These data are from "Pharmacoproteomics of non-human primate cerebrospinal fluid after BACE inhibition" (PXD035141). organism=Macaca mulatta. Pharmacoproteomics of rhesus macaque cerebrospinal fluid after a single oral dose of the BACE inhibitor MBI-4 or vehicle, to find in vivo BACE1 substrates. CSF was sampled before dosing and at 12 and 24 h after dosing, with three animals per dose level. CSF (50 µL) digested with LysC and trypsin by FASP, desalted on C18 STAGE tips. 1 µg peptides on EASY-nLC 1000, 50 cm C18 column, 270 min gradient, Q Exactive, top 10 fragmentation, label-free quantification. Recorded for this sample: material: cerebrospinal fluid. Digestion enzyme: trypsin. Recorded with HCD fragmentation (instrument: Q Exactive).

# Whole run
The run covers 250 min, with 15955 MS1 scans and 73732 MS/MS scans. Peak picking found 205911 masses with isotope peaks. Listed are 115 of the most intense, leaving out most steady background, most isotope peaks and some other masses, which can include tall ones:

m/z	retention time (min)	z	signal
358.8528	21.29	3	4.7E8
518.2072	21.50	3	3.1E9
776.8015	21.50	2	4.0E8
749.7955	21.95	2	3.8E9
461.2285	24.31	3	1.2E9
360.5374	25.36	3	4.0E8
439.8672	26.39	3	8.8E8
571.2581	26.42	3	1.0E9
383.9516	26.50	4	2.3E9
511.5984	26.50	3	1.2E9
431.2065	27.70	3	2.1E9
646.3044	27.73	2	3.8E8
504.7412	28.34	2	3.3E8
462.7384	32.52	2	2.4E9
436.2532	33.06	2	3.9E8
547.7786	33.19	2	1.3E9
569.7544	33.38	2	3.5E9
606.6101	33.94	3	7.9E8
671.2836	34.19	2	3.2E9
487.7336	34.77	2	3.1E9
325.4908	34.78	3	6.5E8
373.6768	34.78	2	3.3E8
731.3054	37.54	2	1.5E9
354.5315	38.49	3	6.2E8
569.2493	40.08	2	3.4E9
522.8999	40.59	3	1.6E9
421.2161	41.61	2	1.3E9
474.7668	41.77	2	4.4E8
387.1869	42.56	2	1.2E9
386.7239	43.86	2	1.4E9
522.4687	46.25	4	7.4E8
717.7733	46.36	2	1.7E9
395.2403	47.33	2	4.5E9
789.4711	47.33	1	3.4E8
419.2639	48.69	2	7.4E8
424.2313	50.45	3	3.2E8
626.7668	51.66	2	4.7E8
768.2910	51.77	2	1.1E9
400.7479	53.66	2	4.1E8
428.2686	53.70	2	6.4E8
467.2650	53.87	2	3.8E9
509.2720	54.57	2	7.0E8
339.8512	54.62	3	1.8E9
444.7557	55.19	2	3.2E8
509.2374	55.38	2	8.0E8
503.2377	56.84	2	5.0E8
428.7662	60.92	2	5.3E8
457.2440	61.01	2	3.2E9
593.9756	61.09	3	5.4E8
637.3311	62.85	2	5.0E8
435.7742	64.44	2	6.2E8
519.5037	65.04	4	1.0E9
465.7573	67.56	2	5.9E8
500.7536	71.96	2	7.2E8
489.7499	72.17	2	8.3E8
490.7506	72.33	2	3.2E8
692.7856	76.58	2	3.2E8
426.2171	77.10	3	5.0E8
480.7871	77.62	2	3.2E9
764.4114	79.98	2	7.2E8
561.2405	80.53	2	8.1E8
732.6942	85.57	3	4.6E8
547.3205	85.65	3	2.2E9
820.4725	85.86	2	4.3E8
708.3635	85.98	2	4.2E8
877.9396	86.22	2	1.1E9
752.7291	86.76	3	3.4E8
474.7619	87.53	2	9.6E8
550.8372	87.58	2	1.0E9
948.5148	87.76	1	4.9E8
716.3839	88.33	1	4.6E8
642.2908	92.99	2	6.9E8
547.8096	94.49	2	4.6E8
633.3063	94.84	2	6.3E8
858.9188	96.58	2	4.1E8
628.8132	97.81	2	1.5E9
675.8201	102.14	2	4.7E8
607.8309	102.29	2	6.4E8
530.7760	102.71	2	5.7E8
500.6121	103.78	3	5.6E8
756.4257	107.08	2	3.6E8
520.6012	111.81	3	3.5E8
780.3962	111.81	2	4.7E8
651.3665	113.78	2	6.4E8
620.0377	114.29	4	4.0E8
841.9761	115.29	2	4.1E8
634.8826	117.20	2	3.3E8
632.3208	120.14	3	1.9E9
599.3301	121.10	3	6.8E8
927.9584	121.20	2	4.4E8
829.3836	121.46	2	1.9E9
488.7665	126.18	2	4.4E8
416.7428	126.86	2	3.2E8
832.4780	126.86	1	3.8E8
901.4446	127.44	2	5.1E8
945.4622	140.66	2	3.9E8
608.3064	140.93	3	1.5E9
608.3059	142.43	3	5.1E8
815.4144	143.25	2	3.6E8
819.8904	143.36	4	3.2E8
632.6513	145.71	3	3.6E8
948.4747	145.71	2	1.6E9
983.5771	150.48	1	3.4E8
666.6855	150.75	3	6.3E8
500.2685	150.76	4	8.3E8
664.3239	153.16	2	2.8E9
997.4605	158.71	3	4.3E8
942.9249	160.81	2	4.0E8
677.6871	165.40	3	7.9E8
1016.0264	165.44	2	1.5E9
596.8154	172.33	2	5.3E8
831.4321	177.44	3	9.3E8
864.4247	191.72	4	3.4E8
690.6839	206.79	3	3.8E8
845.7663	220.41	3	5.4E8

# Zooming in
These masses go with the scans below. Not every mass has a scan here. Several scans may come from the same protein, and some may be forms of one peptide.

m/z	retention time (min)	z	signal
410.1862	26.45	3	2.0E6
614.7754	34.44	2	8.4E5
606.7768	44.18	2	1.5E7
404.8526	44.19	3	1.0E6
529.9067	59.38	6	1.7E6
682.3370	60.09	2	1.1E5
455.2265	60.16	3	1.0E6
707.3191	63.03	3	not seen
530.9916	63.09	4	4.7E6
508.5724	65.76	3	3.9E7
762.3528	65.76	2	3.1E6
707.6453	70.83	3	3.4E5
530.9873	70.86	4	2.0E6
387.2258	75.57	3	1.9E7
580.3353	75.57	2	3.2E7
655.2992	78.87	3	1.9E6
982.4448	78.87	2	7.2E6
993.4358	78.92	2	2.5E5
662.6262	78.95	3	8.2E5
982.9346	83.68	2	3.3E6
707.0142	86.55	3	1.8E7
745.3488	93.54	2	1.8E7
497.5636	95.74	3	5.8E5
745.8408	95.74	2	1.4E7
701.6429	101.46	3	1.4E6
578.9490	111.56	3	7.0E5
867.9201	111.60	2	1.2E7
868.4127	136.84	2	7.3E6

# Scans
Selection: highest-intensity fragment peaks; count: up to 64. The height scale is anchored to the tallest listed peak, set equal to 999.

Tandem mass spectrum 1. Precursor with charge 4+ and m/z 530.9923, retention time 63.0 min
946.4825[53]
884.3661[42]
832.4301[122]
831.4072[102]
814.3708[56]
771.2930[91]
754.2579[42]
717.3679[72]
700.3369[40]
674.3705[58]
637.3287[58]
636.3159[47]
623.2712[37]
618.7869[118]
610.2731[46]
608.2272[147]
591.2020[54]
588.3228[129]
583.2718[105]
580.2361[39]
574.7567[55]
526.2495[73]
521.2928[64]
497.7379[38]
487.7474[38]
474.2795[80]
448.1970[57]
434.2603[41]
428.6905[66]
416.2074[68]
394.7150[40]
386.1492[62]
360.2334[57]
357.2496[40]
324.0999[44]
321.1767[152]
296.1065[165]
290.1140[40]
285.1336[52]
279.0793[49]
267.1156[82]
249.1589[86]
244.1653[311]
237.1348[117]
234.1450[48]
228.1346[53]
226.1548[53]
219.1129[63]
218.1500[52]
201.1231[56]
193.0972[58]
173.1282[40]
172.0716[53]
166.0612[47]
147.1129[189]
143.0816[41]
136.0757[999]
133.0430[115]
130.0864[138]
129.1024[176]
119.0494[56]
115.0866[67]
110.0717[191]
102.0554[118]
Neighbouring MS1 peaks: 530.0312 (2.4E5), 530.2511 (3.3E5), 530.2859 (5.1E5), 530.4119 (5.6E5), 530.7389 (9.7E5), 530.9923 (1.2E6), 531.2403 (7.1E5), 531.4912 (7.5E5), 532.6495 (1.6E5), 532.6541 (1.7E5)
Candidate peptides:
1. C[Carbamidomethyl]YFHYLANGYNENNGRK selected as M+1 - near certain
From: Complement factor H (CFH, H9H3P6)
Fragment assignments: y1 at 147.11, y3 at 360.23, y4 at 474.28, y5 at 588.32, y6 at 717.37, y7 at 831.41, y7++ at 416.21, y8++ at 497.74, y9++ at 526.25, y10++ at 583.27, y11++ at 618.79, b2 at 324.10, b4 at 608.23, b5 at 771.29, b5++ at 386.15, b6 at 884.37, y1-H2O at 129.10, y1-NH3 at 130.09, y6-NH3 at 700.34, y7-NH3 at 814.37, y10-NH3++ at 574.76, y11-NH3++ at 610.27, a1 at 133.04, a2 at 296.11, a4 at 580.24, internal-NG at 172.07, internal-FH at 285.13, internal-YFH at 448.20, imm E at 102.06, imm H at 110.07, imm Y at 136.08

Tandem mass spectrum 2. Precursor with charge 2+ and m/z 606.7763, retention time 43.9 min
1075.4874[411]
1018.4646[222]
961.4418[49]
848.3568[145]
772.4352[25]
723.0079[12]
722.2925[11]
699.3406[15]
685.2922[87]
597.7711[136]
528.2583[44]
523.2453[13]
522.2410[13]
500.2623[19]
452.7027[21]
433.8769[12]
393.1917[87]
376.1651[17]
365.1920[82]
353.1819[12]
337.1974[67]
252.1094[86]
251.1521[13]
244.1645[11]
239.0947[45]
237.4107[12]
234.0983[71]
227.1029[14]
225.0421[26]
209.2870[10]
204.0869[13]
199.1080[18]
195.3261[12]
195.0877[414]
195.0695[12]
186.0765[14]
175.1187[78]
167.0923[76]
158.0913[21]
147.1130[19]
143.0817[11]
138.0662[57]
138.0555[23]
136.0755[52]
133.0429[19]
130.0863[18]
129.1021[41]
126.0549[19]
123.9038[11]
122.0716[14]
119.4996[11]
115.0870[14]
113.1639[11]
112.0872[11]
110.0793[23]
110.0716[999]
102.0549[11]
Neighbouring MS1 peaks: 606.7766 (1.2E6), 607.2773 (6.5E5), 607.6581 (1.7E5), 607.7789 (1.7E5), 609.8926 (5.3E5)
Candidate peptides:
1. HGGLYYESMR - near certain
From: Complement factor H (CFH, H9H3P6)
Fragment assignments: y1 at 175.12, y3 at 393.19, y4 at 522.24, y5 at 685.29, y6 at 848.36, y7 at 961.44, y8 at 1018.46, y9 at 1075.49, b2 at 195.09, b3 at 252.11, b4 at 365.19, b5 at 528.26, y1-NH3 at 158.09, y3-NH3 at 376.17, b3-H2O at 234.10, a2 at 167.09, a4 at 337.20, a5 at 500.26, prec-H2O++ at 597.77, imm E at 102.05, imm H at 110.07, imm R-NH3 at 112.09, imm Y at 136.08

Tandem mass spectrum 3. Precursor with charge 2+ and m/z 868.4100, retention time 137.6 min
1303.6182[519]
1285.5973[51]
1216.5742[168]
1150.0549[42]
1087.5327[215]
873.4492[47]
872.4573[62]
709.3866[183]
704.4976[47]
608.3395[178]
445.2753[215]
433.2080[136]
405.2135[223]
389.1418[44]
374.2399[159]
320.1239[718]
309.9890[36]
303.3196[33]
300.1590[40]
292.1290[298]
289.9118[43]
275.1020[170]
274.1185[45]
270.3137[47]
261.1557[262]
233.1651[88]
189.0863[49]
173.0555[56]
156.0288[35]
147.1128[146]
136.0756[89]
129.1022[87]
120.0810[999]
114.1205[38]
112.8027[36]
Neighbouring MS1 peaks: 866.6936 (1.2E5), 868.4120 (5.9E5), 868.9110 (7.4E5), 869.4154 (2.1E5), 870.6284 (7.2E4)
Candidate peptides:
1. N[Deamidated]GFISESQYTYALNK - very likely
From: Complement factor H (CFH, H9H3P6)
Fragment assignments: y1 at 147.11, y2 at 261.16, y3 at 374.24, y4 at 445.28, y5 at 608.34, y6 at 709.39, y7 at 872.46, y9 at 1087.53, y10 at 1216.57, y11 at 1303.62, b2 at 173.06, b3 at 320.12, b4 at 433.21, y1-H2O at 129.10, y11-H2O at 1285.60, b2-NH3 at 156.03, a3 at 292.13, a4 at 405.21, imm F at 120.08, imm Y at 136.08

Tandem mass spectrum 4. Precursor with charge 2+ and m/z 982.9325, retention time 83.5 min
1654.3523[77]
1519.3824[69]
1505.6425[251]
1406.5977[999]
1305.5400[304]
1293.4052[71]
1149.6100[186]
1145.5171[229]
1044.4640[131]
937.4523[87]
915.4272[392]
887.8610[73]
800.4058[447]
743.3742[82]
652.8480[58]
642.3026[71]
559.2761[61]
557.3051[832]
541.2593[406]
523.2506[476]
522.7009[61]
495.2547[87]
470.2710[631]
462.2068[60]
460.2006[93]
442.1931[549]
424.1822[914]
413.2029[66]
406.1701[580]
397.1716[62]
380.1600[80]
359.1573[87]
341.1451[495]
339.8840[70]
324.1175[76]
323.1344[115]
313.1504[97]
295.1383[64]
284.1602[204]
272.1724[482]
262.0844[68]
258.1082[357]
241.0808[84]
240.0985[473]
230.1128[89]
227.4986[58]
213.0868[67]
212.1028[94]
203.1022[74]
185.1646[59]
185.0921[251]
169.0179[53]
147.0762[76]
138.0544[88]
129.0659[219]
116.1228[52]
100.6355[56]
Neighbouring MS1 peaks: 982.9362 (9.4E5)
Candidate peptides:
1. EQTTVTC[Carbamidomethyl]TEN[Deamidated]GWSPTPR - near certain
From: Complement factor H (CFH, H9H3P6)
Fragment assignments: y2 at 272.17, y4 at 470.27, y5 at 557.31, y6 at 743.37, y7 at 800.41, y8 at 915.43, y9 at 1044.46, y10 at 1145.52, y11 at 1305.54, y12 at 1406.60, y13 at 1505.64, b2 at 258.11, b3 at 359.16, b4 at 460.20, b5 at 559.28, b2-H2O at 240.10, b2-NH3 at 241.08, b3-H2O at 341.15, b4-H2O at 442.19, b5-H2O at 541.26, b6-H2O at 642.30, a2 at 230.11, internal-SP at 185.09, internal-TT at 203.10, internal-TC[Carbamidomethyl] at 262.08

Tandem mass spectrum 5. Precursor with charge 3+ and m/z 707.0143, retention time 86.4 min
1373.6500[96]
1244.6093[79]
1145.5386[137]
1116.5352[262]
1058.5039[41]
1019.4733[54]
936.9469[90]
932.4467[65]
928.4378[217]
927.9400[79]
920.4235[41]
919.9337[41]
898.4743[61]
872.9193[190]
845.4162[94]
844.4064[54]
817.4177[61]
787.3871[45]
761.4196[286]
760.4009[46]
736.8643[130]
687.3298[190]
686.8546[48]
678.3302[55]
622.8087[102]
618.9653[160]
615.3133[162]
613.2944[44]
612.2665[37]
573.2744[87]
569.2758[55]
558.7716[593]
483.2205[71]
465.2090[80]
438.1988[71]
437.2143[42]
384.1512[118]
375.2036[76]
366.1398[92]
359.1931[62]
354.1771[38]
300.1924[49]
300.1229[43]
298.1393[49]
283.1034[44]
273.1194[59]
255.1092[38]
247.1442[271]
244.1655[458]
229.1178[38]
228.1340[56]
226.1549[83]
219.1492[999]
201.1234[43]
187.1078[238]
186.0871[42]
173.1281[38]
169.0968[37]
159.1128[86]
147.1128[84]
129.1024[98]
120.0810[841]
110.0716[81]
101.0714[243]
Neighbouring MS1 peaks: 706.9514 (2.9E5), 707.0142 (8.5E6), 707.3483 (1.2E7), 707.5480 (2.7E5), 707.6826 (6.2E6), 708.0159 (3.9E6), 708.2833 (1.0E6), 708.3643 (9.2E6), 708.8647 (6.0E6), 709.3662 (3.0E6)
Candidate peptides:
1. FVQGNTVEVSC[Carbamidomethyl]HPGYSLPK - near certain
From: Complement factor H (CFH, H9H3P6)
Fragment assignments: y1 at 147.11, y2 at 244.17, y7 at 761.42, y8 at 898.47, y9 at 1058.50, y10 at 1145.54, y10++ at 573.27, y11 at 1244.61, y11++ at 622.81, y12 at 1373.65, y12++ at 687.33, y13++ at 736.86, y14++ at 787.39, y15++ at 844.41, y16++ at 872.92, y17++ at 936.95, b2 at 247.14, b3 at 375.20, y1-H2O at 129.10, y2-H2O at 226.15, y12-H2O++ at 678.33, y17-H2O++ at 927.94, y17-NH3++ at 928.44, a2 at 219.15, internal-VS-CO at 159.11, internal-VS-H2O at 169.10, internal-TV-CO at 173.13, internal-QG at 186.09, internal-VS at 187.11, internal-TV at 201.12, internal-VQ at 228.13, internal-VE at 229.12, internal-GNT-H2O at 255.11, internal-GNT at 273.12, internal-PGYSLP at 615.31, imm Q at 101.07, imm H at 110.07, imm F at 120.08

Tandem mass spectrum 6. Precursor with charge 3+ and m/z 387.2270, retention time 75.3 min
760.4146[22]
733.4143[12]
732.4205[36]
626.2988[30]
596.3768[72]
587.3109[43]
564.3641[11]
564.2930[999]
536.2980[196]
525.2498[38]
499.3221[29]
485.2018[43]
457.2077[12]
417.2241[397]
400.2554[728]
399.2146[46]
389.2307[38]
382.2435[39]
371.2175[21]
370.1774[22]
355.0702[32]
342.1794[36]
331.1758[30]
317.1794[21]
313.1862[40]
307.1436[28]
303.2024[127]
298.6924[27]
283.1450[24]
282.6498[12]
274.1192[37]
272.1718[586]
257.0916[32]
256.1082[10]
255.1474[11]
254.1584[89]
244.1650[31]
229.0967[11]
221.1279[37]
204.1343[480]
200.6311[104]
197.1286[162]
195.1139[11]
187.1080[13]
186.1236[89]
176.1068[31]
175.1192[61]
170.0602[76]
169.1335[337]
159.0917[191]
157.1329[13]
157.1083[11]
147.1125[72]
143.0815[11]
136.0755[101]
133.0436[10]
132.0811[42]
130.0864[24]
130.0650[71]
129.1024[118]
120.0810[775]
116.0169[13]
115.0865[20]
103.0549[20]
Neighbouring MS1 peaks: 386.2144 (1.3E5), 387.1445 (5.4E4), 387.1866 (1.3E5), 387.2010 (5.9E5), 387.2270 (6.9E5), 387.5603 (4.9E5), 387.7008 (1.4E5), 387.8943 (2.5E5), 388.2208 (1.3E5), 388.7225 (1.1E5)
Candidate peptides:
1. RPYFPVPVGK - near certain
From: Complement factor H (CFH, H9H3P6)
Fragment assignments: y1 at 147.11, y2 at 204.13, y3 at 303.20, y4 at 400.26, y4++ at 200.63, y5 at 499.32, y6 at 596.38, y6++ at 298.69, b2 at 254.16, b3 at 417.22, b4 at 564.29, b4++ at 282.65, b5++ at 331.18, b6 at 760.41, y1-H2O at 129.10, y1-NH3 at 130.09, y2-H2O at 186.12, y2-NH3 at 187.11, y4-H2O at 382.24, b3-H2O at 399.21, a3 at 389.23, a4 at 536.30, a6 at 732.42, internal-PV-CO at 169.13, internal-PV at 197.13, imm F at 120.08, imm Y at 136.08

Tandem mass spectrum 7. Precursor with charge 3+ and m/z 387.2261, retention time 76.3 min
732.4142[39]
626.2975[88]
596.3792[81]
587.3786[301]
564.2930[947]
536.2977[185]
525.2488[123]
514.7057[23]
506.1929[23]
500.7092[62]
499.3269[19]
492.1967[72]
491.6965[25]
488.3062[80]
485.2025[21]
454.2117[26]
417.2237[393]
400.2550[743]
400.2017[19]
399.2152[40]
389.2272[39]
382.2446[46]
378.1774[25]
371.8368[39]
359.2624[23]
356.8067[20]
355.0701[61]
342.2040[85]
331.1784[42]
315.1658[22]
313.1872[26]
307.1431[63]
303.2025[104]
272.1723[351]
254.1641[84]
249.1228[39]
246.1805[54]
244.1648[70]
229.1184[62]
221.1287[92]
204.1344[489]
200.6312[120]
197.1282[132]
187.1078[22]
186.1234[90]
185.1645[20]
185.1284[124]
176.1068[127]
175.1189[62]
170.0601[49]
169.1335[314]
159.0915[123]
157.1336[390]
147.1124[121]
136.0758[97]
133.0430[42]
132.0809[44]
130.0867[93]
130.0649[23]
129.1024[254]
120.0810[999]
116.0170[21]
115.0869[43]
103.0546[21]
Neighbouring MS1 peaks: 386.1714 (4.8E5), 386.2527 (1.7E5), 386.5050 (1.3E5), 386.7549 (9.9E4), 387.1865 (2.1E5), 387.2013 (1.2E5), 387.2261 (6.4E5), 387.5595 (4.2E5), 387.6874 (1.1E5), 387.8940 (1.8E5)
Same precursor as scan 6. Shared peaks include scan 6's b5++, y1, y2, y3, y4, y4++, y5 and y6.
Candidate peptides:
1. RPYFPVPVGK - near certain
From: Complement factor H (CFH, H9H3P6)
Fragment assignments: y1 at 147.11, y2 at 204.13, y3 at 303.20, y4 at 400.26, y4++ at 200.63, y5 at 499.33, y6 at 596.38, b2 at 254.16, b3 at 417.22, b4 at 564.29, b5++ at 331.18, y1-H2O at 129.10, y1-NH3 at 130.09, y2-H2O at 186.12, y2-NH3 at 187.11, y4-H2O at 382.24, b3-H2O at 399.22, b3-NH3 at 400.20, a3 at 389.23, a4 at 536.30, internal-PV-CO at 169.13, internal-PV at 197.13, imm F at 120.08, imm Y at 136.08

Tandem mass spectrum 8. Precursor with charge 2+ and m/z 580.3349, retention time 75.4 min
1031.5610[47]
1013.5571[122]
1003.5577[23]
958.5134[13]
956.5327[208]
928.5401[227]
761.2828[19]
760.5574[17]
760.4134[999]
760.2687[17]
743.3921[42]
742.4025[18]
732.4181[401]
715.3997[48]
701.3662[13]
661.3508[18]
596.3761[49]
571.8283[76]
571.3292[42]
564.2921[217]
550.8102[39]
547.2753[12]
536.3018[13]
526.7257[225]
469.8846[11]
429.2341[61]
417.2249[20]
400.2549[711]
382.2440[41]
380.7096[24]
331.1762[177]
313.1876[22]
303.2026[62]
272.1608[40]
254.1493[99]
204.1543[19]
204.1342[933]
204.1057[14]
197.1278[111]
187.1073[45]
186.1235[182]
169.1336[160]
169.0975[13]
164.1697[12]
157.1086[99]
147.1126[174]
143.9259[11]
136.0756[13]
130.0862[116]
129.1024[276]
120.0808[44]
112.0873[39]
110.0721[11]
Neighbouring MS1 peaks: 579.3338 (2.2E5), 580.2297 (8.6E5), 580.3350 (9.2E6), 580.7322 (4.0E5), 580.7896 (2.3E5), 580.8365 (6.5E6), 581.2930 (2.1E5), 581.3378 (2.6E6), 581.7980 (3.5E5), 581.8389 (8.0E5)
Same neutral mass as scan 7, at another charge. The peaks in common include that scan's b3, b4, b5++, y1, y2, y3, y4 and y6.
Candidate peptides:
1. RPYFPVPVGK - near certain
From: Complement factor H (CFH, H9H3P6)
Fragment assignments: y1 at 147.11, y2 at 204.13, y3 at 303.20, y4 at 400.25, y6 at 596.38, y9 at 1003.56, b3 at 417.22, b4 at 564.29, b5 at 661.35, b5++ at 331.18, b6 at 760.41, b6++ at 380.71, b7++ at 429.23, b8 at 956.53, b9 at 1013.56, y1-H2O at 129.10, y1-NH3 at 130.09, y2-H2O at 186.12, y2-NH3 at 187.11, y4-H2O at 382.24, b6-H2O at 742.40, b6-NH3 at 743.39, a6 at 732.42, a8 at 928.54, prec-H2O++ at 571.33, internal-PV-CO at 169.13, internal-PV at 197.13, internal-PVG at 254.15, internal-PYFPVP at 701.37, imm R-NH3 at 112.09, imm F at 120.08, imm Y at 136.08

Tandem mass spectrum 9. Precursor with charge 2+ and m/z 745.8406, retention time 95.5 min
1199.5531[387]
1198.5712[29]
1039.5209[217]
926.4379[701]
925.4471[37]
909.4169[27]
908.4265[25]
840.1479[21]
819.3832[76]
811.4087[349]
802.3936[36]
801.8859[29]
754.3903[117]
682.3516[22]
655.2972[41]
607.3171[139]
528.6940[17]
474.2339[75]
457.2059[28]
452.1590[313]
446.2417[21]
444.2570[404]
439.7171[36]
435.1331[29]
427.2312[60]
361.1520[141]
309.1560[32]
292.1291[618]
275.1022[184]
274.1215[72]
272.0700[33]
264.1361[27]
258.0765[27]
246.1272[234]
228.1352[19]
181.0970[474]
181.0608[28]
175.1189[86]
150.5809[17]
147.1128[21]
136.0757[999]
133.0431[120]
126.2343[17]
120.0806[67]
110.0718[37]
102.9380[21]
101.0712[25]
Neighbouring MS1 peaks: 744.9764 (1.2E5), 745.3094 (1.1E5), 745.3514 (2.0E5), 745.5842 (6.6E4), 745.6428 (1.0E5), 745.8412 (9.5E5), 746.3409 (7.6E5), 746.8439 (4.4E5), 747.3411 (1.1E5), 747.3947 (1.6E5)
Candidate peptides:
1. YQC[Carbamidomethyl]IN[Deamidated]GFYPATR - near certain
From: Complement factor H (CFH, H9H3P6)
Fragment assignments: y1 at 175.12, y4 at 444.26, y5 at 607.32, y6 at 754.39, y7 at 811.41, y8 at 926.44, y9 at 1039.52, y10 at 1199.55, b2 at 292.13, b3 at 452.16, y4-NH3 at 427.23, y8-H2O at 908.43, y8-NH3 at 909.42, y11-H2O++ at 655.30, b2-H2O at 274.12, b2-NH3 at 275.10, b3-NH3 at 435.13, a2 at 264.14, imm Q at 101.07, imm F at 120.08, imm C(cam) at 133.04, imm Y at 136.08

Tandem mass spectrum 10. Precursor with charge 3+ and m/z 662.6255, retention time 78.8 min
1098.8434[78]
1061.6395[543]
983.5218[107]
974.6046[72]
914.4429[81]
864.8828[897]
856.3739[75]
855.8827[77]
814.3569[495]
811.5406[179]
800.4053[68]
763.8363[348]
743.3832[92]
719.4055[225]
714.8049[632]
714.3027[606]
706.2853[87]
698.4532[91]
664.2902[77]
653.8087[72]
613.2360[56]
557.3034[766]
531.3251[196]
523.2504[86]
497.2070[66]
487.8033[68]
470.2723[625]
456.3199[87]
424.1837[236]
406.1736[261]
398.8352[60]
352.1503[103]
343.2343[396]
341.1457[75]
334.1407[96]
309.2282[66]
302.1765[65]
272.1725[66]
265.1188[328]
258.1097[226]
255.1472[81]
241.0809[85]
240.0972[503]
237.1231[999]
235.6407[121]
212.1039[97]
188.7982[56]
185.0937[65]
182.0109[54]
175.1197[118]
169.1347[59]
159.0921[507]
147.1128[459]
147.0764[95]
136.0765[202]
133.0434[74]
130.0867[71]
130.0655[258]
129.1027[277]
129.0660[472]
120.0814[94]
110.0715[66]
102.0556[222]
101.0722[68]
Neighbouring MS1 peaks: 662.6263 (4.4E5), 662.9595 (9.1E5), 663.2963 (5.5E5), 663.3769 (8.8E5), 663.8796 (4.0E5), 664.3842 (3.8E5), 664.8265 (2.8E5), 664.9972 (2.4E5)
Relative to scan 4, this peptide measures about 21.00 Da heavier. The peaks in common include that scan's b2, y2, y4, y5, y6 and y7.
Candidate peptides:
1. EQTTVTC[Carbamidomethyl]TENGWSPTPR and a sodium ion in place of a proton (+21.982 Da), position not fixed by the fragments - very likely
From: Complement factor H (CFH, H9H3P6)
Fragment assignments: y1 at 175.12, y2 at 272.17, y4 at 470.27, y4++ at 235.64, y5 at 557.30, y6 at 743.38, y7 at 800.41, y8 at 914.44, y12++ at 714.30, y13++ at 763.84, y14++ at 814.36, y15++ at 864.88, b2 at 258.11, y2-NH3 at 255.15, y15-H2O++ at 855.88, y15-NH3++ at 856.37, b2-H2O at 240.10, b2-NH3 at 241.08, b3-H2O at 341.15, a1 at 102.06, internal-SP at 185.09, imm Q at 101.07, imm C(cam) at 133.04, imm W at 159.09, y12++ isotope at 714.80

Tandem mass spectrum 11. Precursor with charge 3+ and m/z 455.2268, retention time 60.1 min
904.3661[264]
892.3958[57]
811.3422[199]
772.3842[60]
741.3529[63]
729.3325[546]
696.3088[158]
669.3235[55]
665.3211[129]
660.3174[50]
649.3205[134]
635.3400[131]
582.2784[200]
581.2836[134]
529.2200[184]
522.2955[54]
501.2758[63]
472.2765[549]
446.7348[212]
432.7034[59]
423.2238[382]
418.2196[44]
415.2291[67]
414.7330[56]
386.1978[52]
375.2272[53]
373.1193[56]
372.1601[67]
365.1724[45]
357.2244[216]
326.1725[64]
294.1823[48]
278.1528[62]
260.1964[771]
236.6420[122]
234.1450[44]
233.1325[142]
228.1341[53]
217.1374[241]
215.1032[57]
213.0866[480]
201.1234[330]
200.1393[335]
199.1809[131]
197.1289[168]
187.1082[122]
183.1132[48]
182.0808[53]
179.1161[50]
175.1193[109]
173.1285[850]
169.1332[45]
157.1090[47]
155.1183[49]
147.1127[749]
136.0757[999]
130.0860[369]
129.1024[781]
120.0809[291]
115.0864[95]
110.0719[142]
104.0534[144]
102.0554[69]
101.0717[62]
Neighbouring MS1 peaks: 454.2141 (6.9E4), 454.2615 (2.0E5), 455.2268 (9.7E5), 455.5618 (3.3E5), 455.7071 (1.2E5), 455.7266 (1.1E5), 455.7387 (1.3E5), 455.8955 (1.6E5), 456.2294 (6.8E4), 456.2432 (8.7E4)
Candidate peptides:
1. SLRPC[Carbamidomethyl]DYPDIK - near certain
From: Complement factor H (CFH, H9H3P6)
Fragment assignments: y1 at 147.11, y2 at 260.20, y3 at 375.23, y4 at 472.28, y4++ at 236.64, y5 at 635.34, y9++ at 582.28, b2 at 201.12, b3 at 357.22, b3++ at 179.12, b6 at 729.33, b6++ at 365.17, b7 at 892.40, y1-H2O at 129.10, y1-NH3 at 130.09, b2-H2O at 183.11, a2 at 173.13, internal-PD at 213.09, internal-PDI at 326.17, internal-PC[Carbamidomethyl]D at 373.12, internal-RPC[Carbamidomethyl]D at 529.22, imm Y at 136.08

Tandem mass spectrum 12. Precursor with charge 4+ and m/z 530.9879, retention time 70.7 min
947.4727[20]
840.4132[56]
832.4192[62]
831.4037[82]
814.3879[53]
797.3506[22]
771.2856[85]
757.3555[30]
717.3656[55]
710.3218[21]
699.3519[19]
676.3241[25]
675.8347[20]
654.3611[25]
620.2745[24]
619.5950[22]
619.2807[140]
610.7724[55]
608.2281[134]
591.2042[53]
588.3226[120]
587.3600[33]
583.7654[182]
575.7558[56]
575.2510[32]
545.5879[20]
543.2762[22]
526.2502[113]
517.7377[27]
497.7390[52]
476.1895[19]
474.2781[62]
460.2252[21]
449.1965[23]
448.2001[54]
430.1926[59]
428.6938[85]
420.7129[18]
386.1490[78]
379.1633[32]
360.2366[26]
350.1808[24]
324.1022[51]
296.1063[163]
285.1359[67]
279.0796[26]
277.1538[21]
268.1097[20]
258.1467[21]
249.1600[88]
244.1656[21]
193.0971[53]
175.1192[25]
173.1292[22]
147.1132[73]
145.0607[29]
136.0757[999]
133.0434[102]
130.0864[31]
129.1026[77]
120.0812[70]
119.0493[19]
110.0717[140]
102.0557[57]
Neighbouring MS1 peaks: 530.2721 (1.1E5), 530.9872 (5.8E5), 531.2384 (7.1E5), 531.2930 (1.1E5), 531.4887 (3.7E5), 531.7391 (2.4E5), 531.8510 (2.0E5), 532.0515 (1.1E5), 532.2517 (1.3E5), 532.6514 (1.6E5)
Candidate peptides:
1. C[Carbamidomethyl]YFHYLAN[Deamidated]GYNENNGRK - near certain
From: Complement factor H (CFH, H9H3P6)
Fragment assignments: y1 at 147.11, y3 at 360.24, y4 at 474.28, y5 at 588.32, y6 at 717.37, y7 at 831.40, y8++ at 497.74, y9++ at 526.25, y10++ at 583.77, y11++ at 619.28, y13++ at 757.36, b2 at 324.10, b4 at 608.23, b5 at 771.29, b5++ at 386.15, y1-H2O at 129.10, y1-NH3 at 130.09, y6-H2O at 699.35, y6-H2O++ at 350.18, y7-NH3 at 814.39, y9-NH3++ at 517.74, y10-NH3++ at 575.25, y11-NH3++ at 610.77, a1 at 133.04, a2 at 296.11, internal-YL-CO at 249.16, internal-YL at 277.15, internal-FH at 285.14, internal-YFH at 448.20, imm E at 102.06, imm H at 110.07, imm F at 120.08, imm Y at 136.08

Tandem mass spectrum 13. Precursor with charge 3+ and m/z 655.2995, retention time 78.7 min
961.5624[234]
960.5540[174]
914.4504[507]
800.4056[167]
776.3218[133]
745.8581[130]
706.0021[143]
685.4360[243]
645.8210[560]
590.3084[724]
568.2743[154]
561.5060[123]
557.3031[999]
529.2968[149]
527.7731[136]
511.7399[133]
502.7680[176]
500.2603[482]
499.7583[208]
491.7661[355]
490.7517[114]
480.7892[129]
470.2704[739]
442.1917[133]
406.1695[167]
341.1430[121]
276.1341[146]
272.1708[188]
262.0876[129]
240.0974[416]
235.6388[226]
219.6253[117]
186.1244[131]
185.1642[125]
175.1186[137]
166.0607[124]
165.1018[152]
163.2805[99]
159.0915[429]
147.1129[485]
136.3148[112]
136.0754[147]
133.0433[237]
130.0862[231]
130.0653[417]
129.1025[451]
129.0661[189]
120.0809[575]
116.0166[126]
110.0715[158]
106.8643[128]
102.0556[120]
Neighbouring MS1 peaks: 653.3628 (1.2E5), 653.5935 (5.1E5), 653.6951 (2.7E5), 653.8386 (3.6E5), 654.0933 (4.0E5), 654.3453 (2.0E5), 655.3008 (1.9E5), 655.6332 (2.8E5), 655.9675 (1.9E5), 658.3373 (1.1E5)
Compared with scan 4, the neutral mass is about 0.97 Da lighter. Shared peaks include scan 4's y2, y4, y5 and y7. Shifted by that mass: scan 4's y8 to 914.45.
Candidate peptides:
1. EQTTVTC[Carbamidomethyl]TENGWSPTPR - very likely
From: Complement factor H (CFH, H9H3P6)
Fragment assignments: y1 at 175.12, y2 at 272.17, y4 at 470.27, y4++ at 235.64, y5 at 557.30, y7 at 800.41, y8 at 914.45, b2-H2O at 240.10, b3-H2O at 341.14, b4-H2O at 442.19, a1 at 102.06, imm C(cam) at 133.04, imm W at 159.09

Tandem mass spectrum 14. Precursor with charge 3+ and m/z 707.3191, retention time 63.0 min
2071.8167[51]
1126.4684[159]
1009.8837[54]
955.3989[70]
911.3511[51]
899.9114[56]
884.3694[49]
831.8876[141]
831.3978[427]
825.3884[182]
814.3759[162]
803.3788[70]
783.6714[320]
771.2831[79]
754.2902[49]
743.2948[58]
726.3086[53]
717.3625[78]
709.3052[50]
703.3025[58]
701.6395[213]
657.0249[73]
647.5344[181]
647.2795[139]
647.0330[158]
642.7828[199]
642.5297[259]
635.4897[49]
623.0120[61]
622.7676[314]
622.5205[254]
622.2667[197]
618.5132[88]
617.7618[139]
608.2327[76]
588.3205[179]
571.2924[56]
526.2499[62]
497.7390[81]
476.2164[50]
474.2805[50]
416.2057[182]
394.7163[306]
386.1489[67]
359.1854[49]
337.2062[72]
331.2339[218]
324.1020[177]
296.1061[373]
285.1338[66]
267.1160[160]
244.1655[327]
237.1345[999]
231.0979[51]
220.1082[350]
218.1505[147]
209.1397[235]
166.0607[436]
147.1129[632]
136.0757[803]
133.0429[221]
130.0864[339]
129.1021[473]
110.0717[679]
Compared with scan 12, the neutral mass is about 0.99 Da lighter. Recurring here: scan 12's b5++, y1, y4, y5, y6, y7, y8++ and y9++.
Candidate peptides:
1. C[Carbamidomethyl]YFHYLANGYNENNGRK - near certain
From: Complement factor H (CFH, H9H3P6)
Fragment assignments: y1 at 147.11, y4 at 474.28, y5 at 588.32, y6 at 717.36, y6++ at 359.19, y7 at 831.40, y7++ at 416.21, y8++ at 497.74, y9++ at 526.25, y14++ at 825.39, b2 at 324.10, b4 at 608.23, b5 at 771.28, b5++ at 386.15, b6 at 884.37, b7 at 955.40, b9 at 1126.47, y1-H2O at 129.10, y1-NH3 at 130.09, y5-NH3 at 571.29, y7-NH3 at 814.38, a1 at 133.04, a2 at 296.11, a5 at 743.29, prec-NH3+++ at 701.64, internal-FH at 285.13, imm H at 110.07, imm Y at 136.08

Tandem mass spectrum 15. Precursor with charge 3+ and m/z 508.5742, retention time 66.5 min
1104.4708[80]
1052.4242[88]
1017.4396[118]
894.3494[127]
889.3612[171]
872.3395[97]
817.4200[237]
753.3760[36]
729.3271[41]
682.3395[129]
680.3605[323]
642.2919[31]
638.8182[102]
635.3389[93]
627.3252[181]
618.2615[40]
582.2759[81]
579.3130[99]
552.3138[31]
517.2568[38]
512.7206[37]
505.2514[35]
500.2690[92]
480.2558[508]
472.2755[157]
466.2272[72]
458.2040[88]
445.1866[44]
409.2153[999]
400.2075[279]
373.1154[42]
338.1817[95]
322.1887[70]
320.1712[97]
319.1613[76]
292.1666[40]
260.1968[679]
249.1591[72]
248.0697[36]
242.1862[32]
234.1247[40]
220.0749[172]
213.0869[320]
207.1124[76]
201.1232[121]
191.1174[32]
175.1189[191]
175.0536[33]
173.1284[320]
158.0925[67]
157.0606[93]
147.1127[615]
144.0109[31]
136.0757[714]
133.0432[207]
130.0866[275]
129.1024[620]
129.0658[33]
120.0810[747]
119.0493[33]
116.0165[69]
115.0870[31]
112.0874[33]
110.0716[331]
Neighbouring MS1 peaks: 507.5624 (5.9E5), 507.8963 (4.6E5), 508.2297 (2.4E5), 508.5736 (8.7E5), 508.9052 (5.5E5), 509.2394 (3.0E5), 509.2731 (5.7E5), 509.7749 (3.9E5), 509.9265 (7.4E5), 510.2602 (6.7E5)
Against scan 11, this peptide measures about 160.04 Da heavier. Shared peaks include scan 11's y1, y2, y4, y5 and y9++. Moved by the same mass, divided by the ion's charge: scan 11's b3 to 517.26 (b4 here), b6 to 889.36 (b7 here), b6++ to 445.19 (b7++ here), b7 to 1052.42 (b8 here).
Candidate peptides:
1. C[Carbamidomethyl]SLRPC[Carbamidomethyl]DYPDIK - very likely
From: Complement factor H (CFH, H9H3P6)
Fragment assignments: y1 at 147.11, y2 at 260.20, y4 at 472.28, y5 at 635.34, y9++ at 582.28, y10++ at 638.82, y11++ at 682.34, b2 at 248.07, b4 at 517.26, b7 at 889.36, b7++ at 445.19, b8 at 1052.42, y1-H2O at 129.10, y1-NH3 at 130.09, y2-H2O at 242.19, b7-NH3 at 872.34, a1 at 133.04, a2 at 220.07, internal-PC[Carbamidomethyl]D at 373.12, imm R-NH3 at 112.09, imm Y at 136.08

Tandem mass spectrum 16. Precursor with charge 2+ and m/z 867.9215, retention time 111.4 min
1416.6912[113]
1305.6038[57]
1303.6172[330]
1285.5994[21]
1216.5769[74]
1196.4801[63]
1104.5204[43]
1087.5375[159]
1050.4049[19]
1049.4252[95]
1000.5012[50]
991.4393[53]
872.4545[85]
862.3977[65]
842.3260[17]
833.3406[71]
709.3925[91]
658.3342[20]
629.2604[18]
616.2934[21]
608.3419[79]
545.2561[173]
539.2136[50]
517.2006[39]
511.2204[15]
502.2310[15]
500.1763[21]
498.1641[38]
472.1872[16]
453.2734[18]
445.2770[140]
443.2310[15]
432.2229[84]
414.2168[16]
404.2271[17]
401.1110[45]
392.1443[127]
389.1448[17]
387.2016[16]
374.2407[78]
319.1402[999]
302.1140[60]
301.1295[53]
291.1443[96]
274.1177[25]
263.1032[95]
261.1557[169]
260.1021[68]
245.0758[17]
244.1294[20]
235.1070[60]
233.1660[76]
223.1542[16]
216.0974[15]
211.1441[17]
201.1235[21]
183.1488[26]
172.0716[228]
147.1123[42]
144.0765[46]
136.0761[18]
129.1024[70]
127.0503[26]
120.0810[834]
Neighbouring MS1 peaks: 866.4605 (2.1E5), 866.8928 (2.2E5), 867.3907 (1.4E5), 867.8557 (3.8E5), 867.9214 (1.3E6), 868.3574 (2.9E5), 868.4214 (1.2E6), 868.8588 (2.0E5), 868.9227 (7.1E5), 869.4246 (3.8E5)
Compared with scan 3, the neutral mass is about 0.98 Da lighter. Shared peaks include scan 3's y3, y4, y5, y6, y7, y9, y10 and y11. Shifted by that mass: scan 3's b3 to 319.14, b4 to 432.22.
Candidate peptides:
1. NGFISESQYTYALNK - near certain
From: Complement factor H (CFH, H9H3P6)
Fragment assignments: y1 at 147.11, y2 at 261.16, y3 at 374.24, y4 at 445.28, y5 at 608.34, y6 at 709.39, y7 at 872.45, y8 at 1000.50, y9 at 1087.54, y10 at 1216.58, y11 at 1303.62, y12 at 1416.69, b2 at 172.07, b3 at 319.14, b4 at 432.22, y1-H2O at 129.10, y2-NH3 at 244.13, y11-H2O at 1285.60, b3-H2O at 301.13, b3-NH3 at 302.11, b4-H2O at 414.22, b5-NH3 at 502.23, a2 at 144.08, a3 at 291.14, a4 at 404.23, internal-IS at 201.12, internal-SQ at 216.10, internal-YA at 235.11, imm F at 120.08, imm Y at 136.08

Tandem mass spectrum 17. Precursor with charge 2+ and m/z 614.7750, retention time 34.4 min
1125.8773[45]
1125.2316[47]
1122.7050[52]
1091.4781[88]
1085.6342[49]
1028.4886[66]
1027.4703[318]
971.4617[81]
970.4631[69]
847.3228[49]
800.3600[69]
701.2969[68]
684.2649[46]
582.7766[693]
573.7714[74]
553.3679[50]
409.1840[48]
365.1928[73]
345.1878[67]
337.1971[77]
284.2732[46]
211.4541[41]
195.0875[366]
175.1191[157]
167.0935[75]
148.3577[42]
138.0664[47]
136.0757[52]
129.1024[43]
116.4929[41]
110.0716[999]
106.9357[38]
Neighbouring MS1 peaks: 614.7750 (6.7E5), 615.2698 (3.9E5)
Relative to scan 2, this peptide measures about 16.00 Da heavier. The peaks in common include that scan's b2, b4 and y1. Shifted by that mass: that scan's y3 to 409.18, y5 to 701.30, y9 to 1091.48.
Candidate peptides:
1. HGGLYYESM[Oxidation]R - near certain
From: Complement factor H (CFH, H9H3P6)
Fragment assignments: y1 at 175.12, y3 at 409.18, y5 at 701.30, y9 at 1091.48, b2 at 195.09, b4 at 365.19, y3-CH4SO at 345.19, y5-NH3 at 684.26, y6-CH4SO at 800.36, y6-NH3 at 847.32, y8-CH4SO at 970.46, a2 at 167.09, a4 at 337.20, prec-CH4SO++ at 582.78, imm H at 110.07, imm Y at 136.08, y8-CH4SO isotope at 971.46

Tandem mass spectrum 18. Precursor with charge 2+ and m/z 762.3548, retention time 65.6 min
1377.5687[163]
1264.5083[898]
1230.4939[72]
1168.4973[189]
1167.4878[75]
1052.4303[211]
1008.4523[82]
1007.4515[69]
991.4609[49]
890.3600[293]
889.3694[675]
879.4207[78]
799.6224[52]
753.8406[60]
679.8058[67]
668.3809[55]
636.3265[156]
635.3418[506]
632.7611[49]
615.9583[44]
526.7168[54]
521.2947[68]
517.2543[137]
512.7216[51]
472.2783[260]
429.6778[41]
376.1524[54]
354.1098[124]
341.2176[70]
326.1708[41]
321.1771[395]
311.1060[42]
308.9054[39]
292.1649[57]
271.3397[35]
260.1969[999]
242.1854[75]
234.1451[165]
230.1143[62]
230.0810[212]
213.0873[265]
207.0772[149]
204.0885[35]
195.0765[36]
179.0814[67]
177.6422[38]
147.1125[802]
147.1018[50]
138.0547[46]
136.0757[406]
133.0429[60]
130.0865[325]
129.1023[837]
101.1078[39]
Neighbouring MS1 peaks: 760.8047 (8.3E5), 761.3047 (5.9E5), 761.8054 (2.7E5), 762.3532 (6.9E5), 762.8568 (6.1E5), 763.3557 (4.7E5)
Same neutral mass as scan 15, at another charge. The peaks in common include that scan's b4, b7, b8, y1, y2, y4 and y5.
Candidate peptides:
1. C[Carbamidomethyl]SLRPC[Carbamidomethyl]DYPDIK - very likely
From: Complement factor H (CFH, H9H3P6)
Fragment assignments: y1 at 147.11, y2 at 260.20, y4 at 472.28, y5 at 635.34, y8 at 1007.45, b4 at 517.25, b7 at 889.37, b8 at 1052.43, b8++ at 526.72, b10 at 1264.51, b10++ at 632.76, y1-H2O at 129.10, y1-NH3 at 130.09, y2-H2O at 242.19, a1 at 133.04, prec-NH3++ at 753.84, internal-PD at 213.09, internal-PDI at 326.17, internal-DYP at 376.15, imm K at 101.11, imm Y at 136.08, y8 isotope at 1008.45

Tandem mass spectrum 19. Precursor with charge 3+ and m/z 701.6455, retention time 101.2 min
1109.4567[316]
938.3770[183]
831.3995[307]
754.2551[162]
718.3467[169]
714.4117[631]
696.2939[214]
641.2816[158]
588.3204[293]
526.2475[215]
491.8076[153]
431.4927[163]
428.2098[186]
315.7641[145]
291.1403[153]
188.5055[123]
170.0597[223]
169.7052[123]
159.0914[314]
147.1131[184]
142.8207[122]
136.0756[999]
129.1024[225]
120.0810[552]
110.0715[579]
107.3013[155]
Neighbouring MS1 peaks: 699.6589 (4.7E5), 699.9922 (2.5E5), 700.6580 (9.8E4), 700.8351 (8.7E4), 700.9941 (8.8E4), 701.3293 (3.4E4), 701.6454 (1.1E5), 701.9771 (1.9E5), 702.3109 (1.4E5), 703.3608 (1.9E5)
Candidate peptides:
1. C[Pyro-carbamidomethyl]YFHYLANGYNENNGRK - long shot
From: Complement factor H (CFH, H9H3P6), if the peptide is right
Fragment assignments: y1 at 147.11, y5 at 588.32, y7 at 831.40, y9++ at 526.25, b5 at 754.26, b7 at 938.38, b9 at 1109.46, y1-H2O at 129.10, imm H at 110.07, imm F at 120.08, imm Y at 136.08

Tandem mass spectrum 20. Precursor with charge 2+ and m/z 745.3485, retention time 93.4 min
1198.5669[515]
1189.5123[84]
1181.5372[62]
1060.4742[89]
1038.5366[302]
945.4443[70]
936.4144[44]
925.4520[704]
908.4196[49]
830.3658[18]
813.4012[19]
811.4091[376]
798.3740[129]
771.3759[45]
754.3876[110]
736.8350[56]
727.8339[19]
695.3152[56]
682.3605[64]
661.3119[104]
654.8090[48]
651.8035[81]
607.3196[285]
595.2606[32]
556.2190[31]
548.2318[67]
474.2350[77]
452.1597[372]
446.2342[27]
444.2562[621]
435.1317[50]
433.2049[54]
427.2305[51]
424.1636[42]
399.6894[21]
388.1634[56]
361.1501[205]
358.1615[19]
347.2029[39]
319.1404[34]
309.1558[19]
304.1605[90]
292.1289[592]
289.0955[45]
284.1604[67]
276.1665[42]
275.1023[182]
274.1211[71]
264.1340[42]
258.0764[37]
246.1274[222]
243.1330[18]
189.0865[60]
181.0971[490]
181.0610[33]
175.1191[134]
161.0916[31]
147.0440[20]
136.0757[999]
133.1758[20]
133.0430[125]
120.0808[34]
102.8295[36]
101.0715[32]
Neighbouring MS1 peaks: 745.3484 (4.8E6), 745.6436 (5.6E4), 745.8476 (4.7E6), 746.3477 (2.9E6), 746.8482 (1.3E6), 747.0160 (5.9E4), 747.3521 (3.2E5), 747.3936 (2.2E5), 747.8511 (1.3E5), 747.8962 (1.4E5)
Compared with scan 9, the neutral mass is about 0.98 Da lighter. Shared peaks include scan 9's b2, b3, y1, y4, y5, y6 and y7. Shifted by that mass: that scan's y8 to 925.45, y9 to 1038.54, y10 to 1198.57.
Candidate peptides:
1. YQC[Carbamidomethyl]INGFYPATR - near certain
From: Complement factor H (CFH, H9H3P6)
Fragment assignments: y1 at 175.12, y2 at 276.17, y3 at 347.20, y4 at 444.26, y5 at 607.32, y6 at 754.39, y7 at 811.41, y8 at 925.45, y9 at 1038.54, y10 at 1198.57, b2 at 292.13, b3 at 452.16, y4-NH3 at 427.23, y8-NH3 at 908.42, y10-NH3 at 1181.54, y11-H2O++ at 654.81, b2-H2O at 274.12, b2-NH3 at 275.10, b3-NH3 at 435.13, a2 at 264.13, a3 at 424.16, prec-NH3++ at 736.84, internal-QC[Carbamidomethyl] at 289.10, internal-NGF at 319.14, internal-C[Carbamidomethyl]IN at 388.16, internal-YPAT at 433.20, imm Q at 101.07, imm F at 120.08, imm C(cam) at 133.04, imm Y at 136.08

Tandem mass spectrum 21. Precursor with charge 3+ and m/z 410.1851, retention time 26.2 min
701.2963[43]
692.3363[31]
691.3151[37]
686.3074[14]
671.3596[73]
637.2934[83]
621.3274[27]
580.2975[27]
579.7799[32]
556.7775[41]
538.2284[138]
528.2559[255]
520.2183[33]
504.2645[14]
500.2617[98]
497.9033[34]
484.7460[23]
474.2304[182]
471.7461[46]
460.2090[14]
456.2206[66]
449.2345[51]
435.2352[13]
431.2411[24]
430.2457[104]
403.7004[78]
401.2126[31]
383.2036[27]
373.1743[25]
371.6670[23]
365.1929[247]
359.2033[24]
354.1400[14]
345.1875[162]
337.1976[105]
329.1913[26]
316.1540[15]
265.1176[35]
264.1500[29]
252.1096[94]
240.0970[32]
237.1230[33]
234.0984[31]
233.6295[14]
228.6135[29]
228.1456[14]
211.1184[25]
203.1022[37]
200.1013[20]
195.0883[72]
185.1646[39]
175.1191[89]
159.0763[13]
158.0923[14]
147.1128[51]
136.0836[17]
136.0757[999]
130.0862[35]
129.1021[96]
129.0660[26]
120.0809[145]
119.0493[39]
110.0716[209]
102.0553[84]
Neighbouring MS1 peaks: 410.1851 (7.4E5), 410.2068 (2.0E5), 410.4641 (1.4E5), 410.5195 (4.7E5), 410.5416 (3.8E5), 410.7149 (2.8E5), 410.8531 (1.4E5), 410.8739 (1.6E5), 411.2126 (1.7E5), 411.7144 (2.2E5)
Same neutral mass as scan 17, at another charge, but 8 min earlier. Recurring here: scan 17's b2, b4, y1 and y5.
Candidate peptides:
1. HGGLYYESM[Oxidation]R - near certain
From: Complement factor H (CFH, H9H3P6)
Fragment assignments: y1 at 175.12, y4 at 538.23, y5 at 701.30, b2 at 195.09, b3 at 252.11, b4 at 365.19, b5 at 528.26, b6 at 691.32, y1-NH3 at 158.09, y3-CH4SO at 345.19, y4-CH4SO at 474.23, y4-H2O at 520.22, y5-CH4SO at 637.29, b3-H2O at 234.10, a4 at 337.20, a5 at 500.26, imm E at 102.06, imm H at 110.07, imm Y at 136.08

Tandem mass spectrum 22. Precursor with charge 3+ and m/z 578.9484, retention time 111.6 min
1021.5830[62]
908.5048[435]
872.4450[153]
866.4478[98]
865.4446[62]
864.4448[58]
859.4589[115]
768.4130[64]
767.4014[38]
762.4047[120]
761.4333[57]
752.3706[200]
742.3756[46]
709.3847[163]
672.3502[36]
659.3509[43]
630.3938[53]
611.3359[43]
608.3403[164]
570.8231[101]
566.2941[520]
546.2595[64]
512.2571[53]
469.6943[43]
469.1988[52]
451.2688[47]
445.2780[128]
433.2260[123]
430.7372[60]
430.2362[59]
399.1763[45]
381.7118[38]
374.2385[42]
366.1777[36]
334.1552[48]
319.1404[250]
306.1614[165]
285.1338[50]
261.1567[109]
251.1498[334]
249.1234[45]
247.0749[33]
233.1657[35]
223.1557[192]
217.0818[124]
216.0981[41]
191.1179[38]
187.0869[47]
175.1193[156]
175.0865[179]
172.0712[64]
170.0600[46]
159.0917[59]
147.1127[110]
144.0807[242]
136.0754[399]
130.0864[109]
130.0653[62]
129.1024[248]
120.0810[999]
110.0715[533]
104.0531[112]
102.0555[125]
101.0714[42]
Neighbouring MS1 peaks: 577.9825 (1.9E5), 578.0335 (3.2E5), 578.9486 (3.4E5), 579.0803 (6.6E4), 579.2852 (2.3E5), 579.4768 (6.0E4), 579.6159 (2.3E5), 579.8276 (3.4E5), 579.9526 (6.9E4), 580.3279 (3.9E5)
Same neutral mass as scan 16, in a different charge state and at about the same time. Shared peaks include that scan's b3, y1, y2, y3, y4, y5, y6 and y7.
Candidate peptides:
1. NGFISESQYTYALNK - near certain
From: Complement factor H (CFH, H9H3P6)
Fragment assignments: y1 at 147.11, y2 at 261.16, y3 at 374.24, y4 at 445.28, y5 at 608.34, y6 at 709.38, y7 at 872.45, b2 at 172.07, b3 at 319.14, y1-H2O at 129.10, y1-NH3 at 130.09, imm Q at 101.07, imm E at 102.06, imm F at 120.08, imm Y at 136.08

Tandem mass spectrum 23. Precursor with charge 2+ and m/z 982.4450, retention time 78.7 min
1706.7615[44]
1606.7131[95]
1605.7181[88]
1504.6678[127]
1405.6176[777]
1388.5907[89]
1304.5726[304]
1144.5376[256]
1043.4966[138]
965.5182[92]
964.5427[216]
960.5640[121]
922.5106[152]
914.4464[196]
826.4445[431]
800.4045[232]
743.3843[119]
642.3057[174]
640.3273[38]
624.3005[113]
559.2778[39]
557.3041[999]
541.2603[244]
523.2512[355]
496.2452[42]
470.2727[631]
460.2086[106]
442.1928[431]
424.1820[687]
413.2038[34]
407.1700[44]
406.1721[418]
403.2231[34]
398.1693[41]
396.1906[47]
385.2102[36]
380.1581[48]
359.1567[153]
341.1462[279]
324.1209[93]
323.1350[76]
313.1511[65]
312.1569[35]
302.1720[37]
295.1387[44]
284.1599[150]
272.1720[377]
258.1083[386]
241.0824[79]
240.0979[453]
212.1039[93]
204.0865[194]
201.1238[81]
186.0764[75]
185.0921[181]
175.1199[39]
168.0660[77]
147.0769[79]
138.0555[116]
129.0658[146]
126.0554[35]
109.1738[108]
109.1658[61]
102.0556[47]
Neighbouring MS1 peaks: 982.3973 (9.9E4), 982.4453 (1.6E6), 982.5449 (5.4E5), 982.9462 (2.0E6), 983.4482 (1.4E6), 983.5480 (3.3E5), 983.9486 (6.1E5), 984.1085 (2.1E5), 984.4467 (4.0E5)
Same neutral mass as scan 13, in a different charge state and at about the same time. Shared peaks include that scan's y1, y2, y4, y5, y7 and y8.
Candidate peptides:
1. EQTTVTC[Carbamidomethyl]TENGWSPTPR - near certain
From: Complement factor H (CFH, H9H3P6)
Fragment assignments: y1 at 175.12, y2 at 272.17, y4 at 470.27, y5 at 557.30, y6 at 743.38, y7 at 800.40, y8 at 914.45, y9 at 1043.50, y10 at 1144.54, y11 at 1304.57, y12 at 1405.62, y14 at 1605.72, b2 at 258.11, b3 at 359.16, b4 at 460.21, b5 at 559.28, y12-NH3 at 1388.59, b2-H2O at 240.10, b2-NH3 at 241.08, b3-H2O at 341.15, b4-H2O at 442.19, b5-H2O at 541.26, b6-H2O at 642.31, a1 at 102.06, internal-SP at 185.09, internal-TV at 201.12, internal-TTV-H2O at 284.16, internal-TTV at 302.17, y14 isotope at 1606.71

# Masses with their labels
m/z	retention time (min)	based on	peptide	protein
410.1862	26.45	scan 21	HGGLYYESM[Oxidation]R	CFH
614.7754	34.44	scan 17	HGGLYYESM[Oxidation]R	CFH
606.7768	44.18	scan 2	HGGLYYESMR	CFH
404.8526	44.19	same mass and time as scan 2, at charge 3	HGGLYYESMR	CFH
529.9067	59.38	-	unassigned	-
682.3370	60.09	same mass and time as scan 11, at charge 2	SLRPC[Carbamidomethyl]DYPDIK	CFH
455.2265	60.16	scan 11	SLRPC[Carbamidomethyl]DYPDIK	CFH
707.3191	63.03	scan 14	C[Carbamidomethyl]YFHYLANGYNENNGRK	CFH
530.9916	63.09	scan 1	C[Carbamidomethyl]YFHYLANGYNENNGRK selected as M+1	CFH
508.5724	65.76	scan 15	C[Carbamidomethyl]SLRPC[Carbamidomethyl]DYPDIK	CFH
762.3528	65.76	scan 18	C[Carbamidomethyl]SLRPC[Carbamidomethyl]DYPDIK	CFH
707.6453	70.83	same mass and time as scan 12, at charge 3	C[Carbamidomethyl]YFHYLAN[Deamidated]GYNENNGRK	CFH
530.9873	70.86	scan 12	C[Carbamidomethyl]YFHYLAN[Deamidated]GYNENNGRK	CFH
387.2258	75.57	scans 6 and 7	RPYFPVPVGK	CFH
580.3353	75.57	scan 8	RPYFPVPVGK	CFH
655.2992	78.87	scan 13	EQTTVTC[Carbamidomethyl]TENGWSPTPR	CFH
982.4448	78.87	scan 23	EQTTVTC[Carbamidomethyl]TENGWSPTPR	CFH
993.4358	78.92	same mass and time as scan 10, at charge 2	EQTTVTC[Carbamidomethyl]TENGWSPTPR with a sodium ion in place of a proton (+21.982 Da) (unlocalised)	CFH
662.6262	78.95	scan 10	EQTTVTC[Carbamidomethyl]TENGWSPTPR + a sodium ion in place of a proton (+21.982 Da) (site open)	CFH
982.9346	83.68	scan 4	EQTTVTC[Carbamidomethyl]TEN[Deamidated]GWSPTPR	CFH
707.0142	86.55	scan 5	FVQGNTVEVSC[Carbamidomethyl]HPGYSLPK	CFH
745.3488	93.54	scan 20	YQC[Carbamidomethyl]INGFYPATR	CFH
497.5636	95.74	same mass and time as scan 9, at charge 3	YQC[Carbamidomethyl]IN[Deamidated]GFYPATR	CFH
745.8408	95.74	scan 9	YQC[Carbamidomethyl]IN[Deamidated]GFYPATR	CFH
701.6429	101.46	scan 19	C[Pyro-carbamidomethyl]YFHYLANGYNENNGRK (only a guess)	CFH, if the peptide is right
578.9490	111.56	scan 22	NGFISESQYTYALNK	CFH
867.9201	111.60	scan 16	NGFISESQYTYALNK	CFH
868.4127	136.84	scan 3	N[Deamidated]GFISESQYTYALNK	CFH

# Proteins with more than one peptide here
- Scans 1, 2, 3, 4, 5, 6, 7, 8, 9, 10, 11, 12, 13, 14, 15, 16, 17, 18, 20, 21, 22 and 23: 9 peptides of Complement factor H (CFH, H9H3P6). These scans cover residues 292-303, 320-351, 389-441 and 457-471 of its 1235 residues. Scan 19 may belong here too.